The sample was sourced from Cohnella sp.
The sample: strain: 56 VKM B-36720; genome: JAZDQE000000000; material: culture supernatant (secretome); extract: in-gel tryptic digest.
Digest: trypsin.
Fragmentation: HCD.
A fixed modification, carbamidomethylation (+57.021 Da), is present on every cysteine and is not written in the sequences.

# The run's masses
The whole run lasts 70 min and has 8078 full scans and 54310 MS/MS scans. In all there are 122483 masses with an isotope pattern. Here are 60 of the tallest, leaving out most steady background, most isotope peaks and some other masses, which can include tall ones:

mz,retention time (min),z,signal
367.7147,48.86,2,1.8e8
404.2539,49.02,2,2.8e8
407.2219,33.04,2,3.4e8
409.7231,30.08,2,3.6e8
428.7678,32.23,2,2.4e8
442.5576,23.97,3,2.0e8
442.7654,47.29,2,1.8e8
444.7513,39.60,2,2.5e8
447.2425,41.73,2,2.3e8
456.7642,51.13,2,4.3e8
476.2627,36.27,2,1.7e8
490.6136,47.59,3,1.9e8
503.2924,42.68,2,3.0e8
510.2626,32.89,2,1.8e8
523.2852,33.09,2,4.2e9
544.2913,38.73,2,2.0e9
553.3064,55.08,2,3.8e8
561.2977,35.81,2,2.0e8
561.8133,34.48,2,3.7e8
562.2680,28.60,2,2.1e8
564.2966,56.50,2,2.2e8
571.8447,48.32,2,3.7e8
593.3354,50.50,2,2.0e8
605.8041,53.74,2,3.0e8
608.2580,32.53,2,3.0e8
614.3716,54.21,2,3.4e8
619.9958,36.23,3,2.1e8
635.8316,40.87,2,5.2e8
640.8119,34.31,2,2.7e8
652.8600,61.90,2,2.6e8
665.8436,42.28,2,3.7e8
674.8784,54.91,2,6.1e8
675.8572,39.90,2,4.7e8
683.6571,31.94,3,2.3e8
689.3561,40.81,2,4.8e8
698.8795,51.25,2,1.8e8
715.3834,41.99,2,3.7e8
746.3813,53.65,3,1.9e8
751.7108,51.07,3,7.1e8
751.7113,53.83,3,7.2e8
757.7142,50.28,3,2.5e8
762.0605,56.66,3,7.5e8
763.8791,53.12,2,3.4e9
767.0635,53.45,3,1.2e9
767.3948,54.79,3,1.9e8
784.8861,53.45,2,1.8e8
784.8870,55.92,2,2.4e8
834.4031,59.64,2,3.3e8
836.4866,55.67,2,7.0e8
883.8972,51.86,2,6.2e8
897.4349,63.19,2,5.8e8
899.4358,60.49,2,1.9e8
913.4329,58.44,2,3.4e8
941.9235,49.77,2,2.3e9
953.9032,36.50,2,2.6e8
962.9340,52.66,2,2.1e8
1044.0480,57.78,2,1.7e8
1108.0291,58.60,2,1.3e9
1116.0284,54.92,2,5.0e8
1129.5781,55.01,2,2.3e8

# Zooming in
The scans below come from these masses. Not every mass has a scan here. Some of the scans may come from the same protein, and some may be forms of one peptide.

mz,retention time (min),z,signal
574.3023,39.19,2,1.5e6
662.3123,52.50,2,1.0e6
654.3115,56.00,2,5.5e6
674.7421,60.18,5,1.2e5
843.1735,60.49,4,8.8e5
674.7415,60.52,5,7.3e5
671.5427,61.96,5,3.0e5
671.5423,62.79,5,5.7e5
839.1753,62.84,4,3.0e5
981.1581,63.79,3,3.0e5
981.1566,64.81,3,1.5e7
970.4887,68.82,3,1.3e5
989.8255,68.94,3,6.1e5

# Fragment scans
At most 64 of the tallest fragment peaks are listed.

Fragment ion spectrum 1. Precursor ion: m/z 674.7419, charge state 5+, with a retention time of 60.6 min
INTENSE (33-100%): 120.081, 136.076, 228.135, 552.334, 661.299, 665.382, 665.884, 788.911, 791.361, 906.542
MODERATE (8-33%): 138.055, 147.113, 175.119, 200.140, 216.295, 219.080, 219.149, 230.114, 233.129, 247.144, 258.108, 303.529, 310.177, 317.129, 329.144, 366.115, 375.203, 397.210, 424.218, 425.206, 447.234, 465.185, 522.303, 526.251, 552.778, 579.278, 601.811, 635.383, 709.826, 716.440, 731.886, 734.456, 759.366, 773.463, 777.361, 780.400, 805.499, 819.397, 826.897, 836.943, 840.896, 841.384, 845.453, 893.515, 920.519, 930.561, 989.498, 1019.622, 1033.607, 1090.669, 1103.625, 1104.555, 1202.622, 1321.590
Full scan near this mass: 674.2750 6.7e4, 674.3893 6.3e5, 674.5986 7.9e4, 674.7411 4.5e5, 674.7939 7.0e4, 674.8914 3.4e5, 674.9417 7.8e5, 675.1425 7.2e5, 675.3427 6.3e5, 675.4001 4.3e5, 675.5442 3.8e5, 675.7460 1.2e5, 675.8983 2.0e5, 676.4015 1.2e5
Plausible peptides:
* AM(+15.99)M(+15.99)VLNYLHTDPYVINLFVNGIEDKHYK 0.99
Source protein: ABC transporter substrate-binding protein (KB449_19570, A0ABT6TMN1, Cohnella hashimotonis)
Annotated peaks:
imm F: 120.081
imm Y: 136.076
y1: 147.113
b2: 219.080
y2: 310.177
b3: 366.115
int NLF: 375.203
y3: 447.234
b4: 465.185
y10++: 601.811
b11++: 661.299
b12++: 709.826
y12++: 731.886
y13-NH3++: 780.400
y13++: 788.911
b13++: 791.361
y6: 819.397
y14-NH3++: 836.943
b14++: 840.896
y14++: 845.453
y8: 989.498
y10: 1202.622
b11: 1321.590

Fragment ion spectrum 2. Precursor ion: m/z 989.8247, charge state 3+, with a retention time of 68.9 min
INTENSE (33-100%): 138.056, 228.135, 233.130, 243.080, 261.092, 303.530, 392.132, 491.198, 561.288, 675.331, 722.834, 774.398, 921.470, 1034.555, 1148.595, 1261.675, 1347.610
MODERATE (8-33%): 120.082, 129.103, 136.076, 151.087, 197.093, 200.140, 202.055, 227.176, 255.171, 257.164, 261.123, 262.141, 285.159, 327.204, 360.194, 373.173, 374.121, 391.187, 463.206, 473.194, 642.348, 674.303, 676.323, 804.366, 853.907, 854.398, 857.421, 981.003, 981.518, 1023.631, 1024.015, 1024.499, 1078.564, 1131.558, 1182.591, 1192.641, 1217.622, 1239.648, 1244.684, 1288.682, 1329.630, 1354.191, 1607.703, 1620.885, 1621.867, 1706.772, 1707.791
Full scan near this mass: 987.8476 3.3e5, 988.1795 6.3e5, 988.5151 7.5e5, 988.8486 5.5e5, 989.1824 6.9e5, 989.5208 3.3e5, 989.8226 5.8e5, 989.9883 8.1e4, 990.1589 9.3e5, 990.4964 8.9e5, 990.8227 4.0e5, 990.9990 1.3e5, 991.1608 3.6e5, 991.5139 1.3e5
Plausible peptides:
* (+42.01)-AM(+15.99)MVLNYLHTDPYVINLFVNGIEDK 0.35
Source protein: ABC transporter substrate-binding protein (KB449_19570, A0ABT6TMN1, Cohnella hashimotonis), if the peptide is right
Annotated peaks:
imm F: 120.082
y1-H2O: 129.103
imm Y: 136.076
b2-CH4SO: 197.093
int LN-CO: 200.140
int LN: 228.135
int PY-CO: 233.130
b2-H2O: 243.080
b2: 261.092
int PY: 261.123
y2: 262.141
int VLN: 327.204
int PYV: 360.194
y3-H2O: 373.173
b3-H2O: 374.121
y3: 391.187
b3: 392.132
a4: 463.206
b4-H2O: 473.194
b4: 491.198
y5: 561.288
b11++: 674.303
y6: 675.331
b12++: 722.834
y7: 774.398
b13++: 804.366
b14++: 853.907
y8: 921.470
b17++: 1024.015
y9: 1034.555
y10-NH3: 1131.558
y10: 1148.595
y20++: 1182.591
y11: 1261.675
y22++: 1288.682
b11: 1347.610
y23++: 1354.191
b13: 1607.703
y14: 1620.885
b14: 1706.772

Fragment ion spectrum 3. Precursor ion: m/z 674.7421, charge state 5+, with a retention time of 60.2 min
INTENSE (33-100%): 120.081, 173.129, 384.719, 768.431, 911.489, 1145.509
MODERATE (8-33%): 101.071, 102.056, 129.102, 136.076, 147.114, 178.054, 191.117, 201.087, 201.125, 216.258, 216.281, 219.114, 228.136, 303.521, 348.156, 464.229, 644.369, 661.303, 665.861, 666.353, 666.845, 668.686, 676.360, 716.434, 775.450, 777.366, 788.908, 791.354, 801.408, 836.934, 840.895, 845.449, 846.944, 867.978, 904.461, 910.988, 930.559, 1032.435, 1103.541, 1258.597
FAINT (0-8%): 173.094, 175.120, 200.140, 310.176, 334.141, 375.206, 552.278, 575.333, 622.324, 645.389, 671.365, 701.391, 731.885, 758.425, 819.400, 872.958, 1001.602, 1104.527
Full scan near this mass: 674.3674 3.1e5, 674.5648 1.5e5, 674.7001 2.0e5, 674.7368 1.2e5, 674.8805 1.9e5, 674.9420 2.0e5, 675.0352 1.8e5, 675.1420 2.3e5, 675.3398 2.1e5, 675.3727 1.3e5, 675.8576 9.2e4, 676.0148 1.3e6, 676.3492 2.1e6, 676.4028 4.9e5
Same precursor as scan 1 and at about the same time. Recurring here: that scan's b13++, b14++, y1, y2, y6, y12++, y13++ and y14++.
Plausible peptides:
* AM(+15.99)M(+15.99)VLNYLHTDPYVINLFVNGIEDKHYK 0.90
Source protein: ABC transporter substrate-binding protein (KB449_19570, A0ABT6TMN1, Cohnella hashimotonis)
Annotated peaks:
imm E: 102.056
imm F: 120.081
y1-H2O: 129.102
imm Y: 136.076
y1: 147.114
y2: 310.176
int NLF: 375.206
y9++: 552.278
y4: 575.333
b11++: 661.303
y11-H2O++: 666.353
y11-NH3++: 666.845
y12++: 731.885
y13++: 788.908
b13++: 791.354
y20+++: 801.408
y6: 819.400
y14-NH3++: 836.934
b14++: 840.895
y14++: 845.449
b8-CH4SO: 904.461
y9: 1103.541

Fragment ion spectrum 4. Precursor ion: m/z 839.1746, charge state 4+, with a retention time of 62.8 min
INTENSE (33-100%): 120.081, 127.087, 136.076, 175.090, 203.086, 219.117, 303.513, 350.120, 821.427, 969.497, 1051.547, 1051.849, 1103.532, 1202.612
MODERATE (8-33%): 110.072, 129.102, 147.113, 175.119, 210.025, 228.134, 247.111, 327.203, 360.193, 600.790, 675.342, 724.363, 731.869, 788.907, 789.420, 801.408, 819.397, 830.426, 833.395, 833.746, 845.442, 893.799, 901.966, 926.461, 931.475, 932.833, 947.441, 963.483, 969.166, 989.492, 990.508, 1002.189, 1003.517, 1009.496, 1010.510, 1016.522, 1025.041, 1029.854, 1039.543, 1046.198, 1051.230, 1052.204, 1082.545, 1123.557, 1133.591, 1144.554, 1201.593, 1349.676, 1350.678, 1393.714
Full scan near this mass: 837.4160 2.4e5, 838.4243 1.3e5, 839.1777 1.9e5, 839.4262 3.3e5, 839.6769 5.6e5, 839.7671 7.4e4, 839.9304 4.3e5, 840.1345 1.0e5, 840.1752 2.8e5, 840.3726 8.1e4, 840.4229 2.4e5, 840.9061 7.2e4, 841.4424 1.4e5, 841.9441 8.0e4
Against scan 1, the neutral mass is about 16.00 Da lighter. Shared peaks include that scan's y1, y6, y8, y10, y13++ and y14++. Moved by the same mass: scan 1's b3 to 350.120.
Plausible peptides:
* AMM(+15.99)VLNYLHTDPYVINLFVNGIEDKHYK 0.95
Source protein: ABC transporter substrate-binding protein (KB449_19570, A0ABT6TMN1, Cohnella hashimotonis)
Annotated peaks:
imm H: 110.072
imm F: 120.081
y1-H2O: 129.102
imm Y: 136.076
y1: 147.113
a2: 175.090
b2: 203.086
int M(+15.99)V-CO: 219.117
int LN: 228.134
int M(+15.99)V: 247.111
int VLN: 327.203
b3: 350.120
int M(+15.99)VL: 360.193
y11++: 675.342
y13++: 788.907
y20+++: 801.408
y6: 819.397
y14++: 845.442
y23+++: 931.475
y24+++: 969.166
y24+++ iso1: 969.497
y8: 989.492
y25+++: 1002.189
y17-NH3++: 1016.522
y17++: 1025.041
y18++: 1082.545
y9: 1103.532
y20++: 1201.593
y10: 1202.612
y11: 1349.676
y11 iso1: 1350.678

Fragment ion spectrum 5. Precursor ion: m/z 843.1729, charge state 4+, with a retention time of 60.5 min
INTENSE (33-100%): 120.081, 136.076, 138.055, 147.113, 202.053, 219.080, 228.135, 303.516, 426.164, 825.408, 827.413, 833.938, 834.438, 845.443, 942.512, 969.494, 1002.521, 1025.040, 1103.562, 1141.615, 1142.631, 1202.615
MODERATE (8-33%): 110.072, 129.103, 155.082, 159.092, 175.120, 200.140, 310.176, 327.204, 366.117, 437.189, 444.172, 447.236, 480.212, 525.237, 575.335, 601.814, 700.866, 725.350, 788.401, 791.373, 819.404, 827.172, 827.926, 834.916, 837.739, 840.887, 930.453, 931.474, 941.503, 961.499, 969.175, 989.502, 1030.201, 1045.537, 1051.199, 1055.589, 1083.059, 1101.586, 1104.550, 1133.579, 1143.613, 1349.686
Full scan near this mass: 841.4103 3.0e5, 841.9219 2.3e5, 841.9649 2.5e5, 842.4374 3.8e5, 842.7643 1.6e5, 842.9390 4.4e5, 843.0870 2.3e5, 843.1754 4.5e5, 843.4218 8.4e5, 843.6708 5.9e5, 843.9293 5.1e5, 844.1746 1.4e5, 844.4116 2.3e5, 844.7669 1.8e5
The same neutral mass as scan 1, in a different charge state and at about the same time. Shared peaks include that scan's y1, y2, y3, y6, y8, y10, y10++ and y14++.
Plausible peptides:
* AM(+15.99)M(+15.99)VLNYLHTDPYVINLFVNGIEDKHYK 0.99
Source protein: ABC transporter substrate-binding protein (KB449_19570, A0ABT6TMN1, Cohnella hashimotonis)
Annotated peaks:
imm H: 110.072
imm F: 120.081
y1-H2O: 129.103
imm Y: 136.076
y1: 147.113
b2-CH4SO: 155.082
b2: 219.080
y2: 310.176
int VLN: 327.204
b3: 366.117
y3: 447.236
y4: 575.335
y10++: 601.814
b13++: 791.373
y6: 819.404
y27++++: 825.408
parent-CH4SO++++: 827.172
b14++: 840.887
y14++: 845.443
y23+++: 931.474
y24+++: 969.175
y8: 989.502
y17++: 1025.040
y26+++: 1051.199
y9: 1103.562
y10: 1202.615
y11: 1349.686

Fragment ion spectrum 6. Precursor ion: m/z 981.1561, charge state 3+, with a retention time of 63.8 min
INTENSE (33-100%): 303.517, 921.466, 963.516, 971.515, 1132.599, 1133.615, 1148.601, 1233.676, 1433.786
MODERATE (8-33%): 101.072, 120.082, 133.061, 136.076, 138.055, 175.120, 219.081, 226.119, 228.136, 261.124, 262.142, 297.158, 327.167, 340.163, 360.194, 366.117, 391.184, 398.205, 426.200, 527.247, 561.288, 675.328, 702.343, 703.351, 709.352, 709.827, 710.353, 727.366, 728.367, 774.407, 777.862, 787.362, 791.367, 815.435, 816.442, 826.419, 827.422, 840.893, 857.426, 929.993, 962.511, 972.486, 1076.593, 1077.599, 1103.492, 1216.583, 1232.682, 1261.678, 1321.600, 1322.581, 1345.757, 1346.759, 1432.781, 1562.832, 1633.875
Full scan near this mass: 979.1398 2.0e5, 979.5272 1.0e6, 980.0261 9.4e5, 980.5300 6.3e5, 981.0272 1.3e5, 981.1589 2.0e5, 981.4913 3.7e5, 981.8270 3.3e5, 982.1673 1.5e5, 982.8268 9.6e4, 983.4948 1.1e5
Against scan 5, this peptide measures about 428.22 Da lighter. Recurring here: that scan's b2, b3, b13++ and b14++. Shifted by that mass: scan 5's y6 to 391.184 (y3 here), y8 to 561.288 (y5 here), y10 to 774.407 (y7 here), y11 to 921.466 (y8 here).
Plausible peptides:
* AM(+15.99)M(+15.99)VLNYLHTDPYVINLFVNGIEDK 0.99
Source protein: ABC transporter substrate-binding protein (KB449_19570, A0ABT6TMN1, Cohnella hashimotonis)
Annotated peaks:
imm F: 120.082
imm Y: 136.076
b2: 219.081
y2: 262.142
int M(+15.99)VL: 360.194
b3: 366.117
y3: 391.184
y5: 561.288
y6: 675.328
b12++: 709.827
y7: 774.407
b13++: 791.367
b14++: 840.893
y8: 921.466
y10: 1148.601
y11: 1261.678
b11: 1321.600

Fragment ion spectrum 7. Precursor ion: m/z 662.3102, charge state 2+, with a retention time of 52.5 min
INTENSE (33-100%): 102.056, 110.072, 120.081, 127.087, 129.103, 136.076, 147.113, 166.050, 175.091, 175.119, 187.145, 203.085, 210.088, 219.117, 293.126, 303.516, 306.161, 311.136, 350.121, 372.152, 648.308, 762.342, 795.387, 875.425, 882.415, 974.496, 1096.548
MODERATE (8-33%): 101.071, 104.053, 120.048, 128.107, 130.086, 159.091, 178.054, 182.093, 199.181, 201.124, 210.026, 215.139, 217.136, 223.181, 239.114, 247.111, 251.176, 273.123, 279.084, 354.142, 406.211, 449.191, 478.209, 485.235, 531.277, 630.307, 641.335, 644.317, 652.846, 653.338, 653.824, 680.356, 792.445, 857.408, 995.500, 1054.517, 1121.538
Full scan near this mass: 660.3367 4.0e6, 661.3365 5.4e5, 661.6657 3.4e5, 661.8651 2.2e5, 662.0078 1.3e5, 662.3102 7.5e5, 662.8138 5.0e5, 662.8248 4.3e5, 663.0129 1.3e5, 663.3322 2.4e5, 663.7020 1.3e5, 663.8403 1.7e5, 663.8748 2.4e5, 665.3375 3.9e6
Plausible peptides:
* AMM(+15.99)VLNYLHTD 0.99
Source protein: ABC transporter substrate-binding protein (KB449_19570, A0ABT6TMN1, Cohnella hashimotonis)
Annotated peaks:
imm M: 104.053
imm H: 110.072
imm Y: 136.076
a2: 175.091
b2: 203.085
b3: 350.121
y3-H2O: 354.142
y3: 372.152
b4: 449.191
y4: 485.235
parent-CH4SO++: 630.307
y6: 762.342
y7-H2O: 857.408
y7: 875.425
y8: 974.496
y9: 1121.538

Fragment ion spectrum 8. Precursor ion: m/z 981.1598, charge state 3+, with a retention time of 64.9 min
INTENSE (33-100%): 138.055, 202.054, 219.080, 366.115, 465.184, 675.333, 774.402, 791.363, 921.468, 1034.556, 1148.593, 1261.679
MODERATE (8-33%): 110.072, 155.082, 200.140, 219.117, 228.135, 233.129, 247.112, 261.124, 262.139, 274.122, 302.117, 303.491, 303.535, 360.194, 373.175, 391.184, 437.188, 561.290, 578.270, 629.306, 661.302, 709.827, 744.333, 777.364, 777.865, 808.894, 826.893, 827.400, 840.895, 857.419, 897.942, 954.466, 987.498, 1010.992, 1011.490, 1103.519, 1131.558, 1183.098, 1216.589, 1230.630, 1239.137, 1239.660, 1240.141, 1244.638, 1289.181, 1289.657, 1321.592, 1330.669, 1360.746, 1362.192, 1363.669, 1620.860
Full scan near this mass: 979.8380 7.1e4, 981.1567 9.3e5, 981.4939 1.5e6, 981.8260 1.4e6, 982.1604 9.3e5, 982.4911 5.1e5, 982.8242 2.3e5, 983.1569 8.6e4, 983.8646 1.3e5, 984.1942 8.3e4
The same precursor as scan 6. The peaks in common include scan 6's y2, y3, y5, y6, y7, y8, y10 and y11.
Plausible peptides:
* AM(+15.99)M(+15.99)VLNYLHTDPYVINLFVNGIEDK 0.99
Source protein: ABC transporter substrate-binding protein (KB449_19570, A0ABT6TMN1, Cohnella hashimotonis)
Annotated peaks:
imm H: 110.072
b2-CH4SO: 155.082
int LN-CO: 200.140
b2: 219.080
int M(+15.99)V-CO: 219.117
int LN: 228.135
int PY-CO: 233.129
int M(+15.99)V: 247.112
int PY: 261.124
y2: 262.139
b3-CH4SO: 302.117
int M(+15.99)VL: 360.194
b3: 366.115
y3-H2O: 373.175
y3: 391.184
a4: 437.188
b4: 465.184
y5: 561.290
b5: 578.270
b11++: 661.302
y6: 675.333
b12++: 709.827
y7: 774.402
b13++: 791.363
b14++: 840.895
y8: 921.468
b16++: 954.466
y17++: 987.498
b17++: 1010.992
b17++ iso1: 1011.490
y9: 1034.556
y10-NH3: 1131.558
y10: 1148.593
y21-NH3++: 1230.630
y21++: 1239.137
y11-NH3: 1244.638
y11: 1261.679
b11: 1321.592
y12: 1360.746
y23++: 1362.192
y14: 1620.860

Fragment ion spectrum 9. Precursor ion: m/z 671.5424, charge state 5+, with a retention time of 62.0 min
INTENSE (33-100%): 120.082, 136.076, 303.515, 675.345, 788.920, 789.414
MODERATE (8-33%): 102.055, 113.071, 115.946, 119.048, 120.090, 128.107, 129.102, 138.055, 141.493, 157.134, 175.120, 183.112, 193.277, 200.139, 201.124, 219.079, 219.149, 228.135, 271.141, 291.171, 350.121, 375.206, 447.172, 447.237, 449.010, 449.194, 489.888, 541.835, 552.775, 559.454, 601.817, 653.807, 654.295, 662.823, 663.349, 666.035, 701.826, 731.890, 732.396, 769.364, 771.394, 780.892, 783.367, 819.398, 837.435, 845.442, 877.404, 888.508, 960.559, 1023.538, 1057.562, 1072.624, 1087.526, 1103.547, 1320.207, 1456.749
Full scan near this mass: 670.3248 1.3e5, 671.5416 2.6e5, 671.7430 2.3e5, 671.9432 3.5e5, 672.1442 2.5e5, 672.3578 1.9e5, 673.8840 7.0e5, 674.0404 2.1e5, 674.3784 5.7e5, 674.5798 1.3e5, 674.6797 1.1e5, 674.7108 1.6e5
Same neutral mass as scan 4, in a different charge state. A modification may sit on another residue here, which would move the fragments between the two sites. Shared peaks include scan 4's b3, y6, y9, y11++, y13++ and y14++.
Plausible peptides:
* AM(+15.99)MVLNYLHTDPYVINLFVNGIEDKHYK 0.80
* AMM(+15.99)VLNYLHTDPYVINLFVNGIEDKHYK 0.10
These differ only in where the modification sits.
Source protein: ABC transporter substrate-binding protein (KB449_19570, A0ABT6TMN1, Cohnella hashimotonis)
Annotated peaks (best match):
imm E: 102.055
imm F: 120.082
y1-H2O: 129.102
imm Y: 136.076
b2: 219.079
int VNG: 271.141
b3: 350.121
int NLF: 375.206
y3: 447.237
b4: 449.194
y10++: 601.817
y11++: 675.345
b12++: 701.826
y12++: 731.890
y12++ iso1: 732.396
b13++: 783.367
y13++: 788.920
y13++ iso1: 789.414
y6: 819.398
y14++: 845.442
y9: 1103.547

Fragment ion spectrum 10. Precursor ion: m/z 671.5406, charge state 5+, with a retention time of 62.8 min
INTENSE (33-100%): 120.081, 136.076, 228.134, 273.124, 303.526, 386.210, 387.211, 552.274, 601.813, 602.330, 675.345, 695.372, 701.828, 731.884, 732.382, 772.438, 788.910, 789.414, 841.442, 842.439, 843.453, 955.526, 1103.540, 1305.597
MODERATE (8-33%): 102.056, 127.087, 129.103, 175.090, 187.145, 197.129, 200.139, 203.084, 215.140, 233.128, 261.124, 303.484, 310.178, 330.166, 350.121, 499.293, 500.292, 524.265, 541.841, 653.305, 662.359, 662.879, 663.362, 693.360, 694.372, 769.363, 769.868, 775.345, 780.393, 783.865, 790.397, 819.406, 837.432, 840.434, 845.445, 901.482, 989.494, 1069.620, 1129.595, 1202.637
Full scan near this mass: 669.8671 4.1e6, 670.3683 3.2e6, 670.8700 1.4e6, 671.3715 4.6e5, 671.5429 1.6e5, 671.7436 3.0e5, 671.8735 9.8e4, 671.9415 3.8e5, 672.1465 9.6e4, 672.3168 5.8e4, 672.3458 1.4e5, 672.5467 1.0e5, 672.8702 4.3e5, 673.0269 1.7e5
The same neutral mass as scan 4, in a different charge state and at about the same time. The peaks in common include scan 4's b3, y6, y8, y9, y10, y11++, y13++ and y14++.
Plausible peptides:
* AMM(+15.99)VLNYLHTDPYVINLFVNGIEDKHYK 0.85
Source protein: ABC transporter substrate-binding protein (KB449_19570, A0ABT6TMN1, Cohnella hashimotonis)
Annotated peaks:
imm E: 102.056
imm F: 120.081
y1-H2O: 129.103
imm Y: 136.076
a2: 175.090
b2: 203.084
y2: 310.178
b3: 350.121
y9++: 552.274
y10++: 601.813
b11++: 653.305
y11++: 675.345
b12++: 701.828
y12++: 731.884
y12++ iso1: 732.382
y13-NH3++: 780.393
y13++: 788.910
y13++ iso1: 789.414
y6: 819.406
y14++: 845.445
y8: 989.494
y9: 1103.540
y10: 1202.637
b11: 1305.597

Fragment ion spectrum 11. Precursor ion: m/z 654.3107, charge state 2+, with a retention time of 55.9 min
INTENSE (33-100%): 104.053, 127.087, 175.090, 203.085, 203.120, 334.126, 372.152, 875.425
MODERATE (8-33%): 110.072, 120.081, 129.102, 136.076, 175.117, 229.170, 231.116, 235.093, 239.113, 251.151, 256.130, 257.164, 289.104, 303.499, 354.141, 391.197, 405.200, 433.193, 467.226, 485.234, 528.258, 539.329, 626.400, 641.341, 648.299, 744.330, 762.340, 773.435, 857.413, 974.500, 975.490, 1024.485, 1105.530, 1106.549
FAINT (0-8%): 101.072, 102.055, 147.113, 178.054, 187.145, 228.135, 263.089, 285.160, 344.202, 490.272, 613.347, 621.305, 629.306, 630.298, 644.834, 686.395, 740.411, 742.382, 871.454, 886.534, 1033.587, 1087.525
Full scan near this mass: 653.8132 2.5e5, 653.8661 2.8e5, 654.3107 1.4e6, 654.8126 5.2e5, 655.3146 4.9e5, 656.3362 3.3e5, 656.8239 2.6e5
Relative to scan 7, this peptide measures about 16.00 Da lighter. Shared peaks include scan 7's b2, y3, y4, y6, y7 and y8. Moved by the same mass: that scan's b3 to 334.126, b4 to 433.193, y9 to 1105.530.
Plausible peptides:
* AMMVLNYLHTD 0.99
Source protein: ABC transporter substrate-binding protein (KB449_19570, A0ABT6TMN1, Cohnella hashimotonis)
Annotated peaks:
imm M: 104.053
imm H: 110.072
imm Y: 136.076
a2: 175.090
b2: 203.085
int MV-CO: 203.120
int LN: 228.135
int MV: 231.116
y2: 235.093
int HT: 239.113
int LH: 251.151
int MM: 263.089
b3: 334.126
int MVL: 344.202
y3-H2O: 354.141
y3: 372.152
int LNY: 391.197
a4: 405.200
b4: 433.193
y4-H2O: 467.226
y4: 485.234
int NYLH: 528.258
y5-H2O: 630.298
y5: 648.299
y6-H2O: 744.330
y6: 762.340
y7-H2O: 857.413
y7: 875.425
y8: 974.500
y9-H2O: 1087.525
y9: 1105.530

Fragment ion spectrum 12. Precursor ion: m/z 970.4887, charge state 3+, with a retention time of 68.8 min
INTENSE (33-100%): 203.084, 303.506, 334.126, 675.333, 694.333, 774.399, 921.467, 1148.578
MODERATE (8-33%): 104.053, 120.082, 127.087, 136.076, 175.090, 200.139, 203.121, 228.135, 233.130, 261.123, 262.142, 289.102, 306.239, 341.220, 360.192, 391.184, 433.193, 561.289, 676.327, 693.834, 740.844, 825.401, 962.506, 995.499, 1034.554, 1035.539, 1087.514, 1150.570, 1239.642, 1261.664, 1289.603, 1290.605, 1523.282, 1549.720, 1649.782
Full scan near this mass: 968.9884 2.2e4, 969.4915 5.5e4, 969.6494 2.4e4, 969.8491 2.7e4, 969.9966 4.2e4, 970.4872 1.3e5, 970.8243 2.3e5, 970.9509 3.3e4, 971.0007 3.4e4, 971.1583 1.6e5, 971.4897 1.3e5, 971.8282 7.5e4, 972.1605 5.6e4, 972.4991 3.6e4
Compared with scan 6, this peptide measures about 32.00 Da lighter. Recurring here: that scan's y2, y3, y5, y6, y7, y8, y10 and y11. Shifted by that mass, divided by the ion's charge: that scan's b11 to 1289.603, b12++ to 693.834.
Plausible peptides:
* AMMVLNYLHTDPYVINLFVNGIEDK 0.90
Source protein: ABC transporter substrate-binding protein (KB449_19570, A0ABT6TMN1, Cohnella hashimotonis)
Annotated peaks:
imm M: 104.053
imm F: 120.082
imm Y: 136.076
a2: 175.090
int LN-CO: 200.139
b2: 203.084
int LN: 228.135
int PY-CO: 233.130
int PY: 261.123
y2: 262.142
b3: 334.126
int INL: 341.220
int PYV: 360.192
y3: 391.184
b4: 433.193
y5: 561.289
y6: 675.333
b12++: 693.834
b12++ iso1: 694.333
y7: 774.399
y8: 921.467
y9: 1034.554
y18-NH3++: 1035.539
y10: 1148.578
y11: 1261.664
b11: 1289.603
b11 iso1: 1290.605
b13: 1549.720

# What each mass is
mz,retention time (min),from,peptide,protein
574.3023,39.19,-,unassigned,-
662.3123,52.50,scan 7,AMM(+15.99)VLNYLHTD,ABC transporter substrate-binding protein (A0ABT6TMN1)
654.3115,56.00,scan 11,AMMVLNYLHTD,ABC transporter substrate-binding protein (A0ABT6TMN1)
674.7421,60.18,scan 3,AM(+15.99)M(+15.99)VLNYLHTDPYVINLFVNGIEDKHYK,ABC transporter substrate-binding protein (A0ABT6TMN1)
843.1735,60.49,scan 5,AM(+15.99)M(+15.99)VLNYLHTDPYVINLFVNGIEDKHYK,ABC transporter substrate-binding protein (A0ABT6TMN1)
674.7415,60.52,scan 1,AM(+15.99)M(+15.99)VLNYLHTDPYVINLFVNGIEDKHYK,ABC transporter substrate-binding protein (A0ABT6TMN1)
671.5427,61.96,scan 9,AM(+15.99)MVLNYLHTDPYVINLFVNGIEDKHYK (site uncertain),ABC transporter substrate-binding protein (A0ABT6TMN1)
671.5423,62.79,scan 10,AMM(+15.99)VLNYLHTDPYVINLFVNGIEDKHYK,ABC transporter substrate-binding protein (A0ABT6TMN1)
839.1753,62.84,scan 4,AMM(+15.99)VLNYLHTDPYVINLFVNGIEDKHYK,ABC transporter substrate-binding protein (A0ABT6TMN1)
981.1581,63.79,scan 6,AM(+15.99)M(+15.99)VLNYLHTDPYVINLFVNGIEDK,ABC transporter substrate-binding protein (A0ABT6TMN1)
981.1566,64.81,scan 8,AM(+15.99)M(+15.99)VLNYLHTDPYVINLFVNGIEDK,ABC transporter substrate-binding protein (A0ABT6TMN1)
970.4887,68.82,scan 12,AMMVLNYLHTDPYVINLFVNGIEDK,ABC transporter substrate-binding protein (A0ABT6TMN1)
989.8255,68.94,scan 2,(+42.01)-AM(+15.99)MVLNYLHTDPYVINLFVNGIEDK (only a guess),"ABC transporter substrate-binding protein (A0ABT6TMN1), if the peptide is right"

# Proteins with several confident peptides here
- Scans 1, 3, 4, 5, 6, 7, 8, 9, 10, 11 and 12: 3 peptides of ABC transporter substrate-binding protein (KB449_19570, A0ABT6TMN1, Cohnella hashimotonis). These scans cover residues 385-412 of its 538 residues. Scan 2 may belong here too.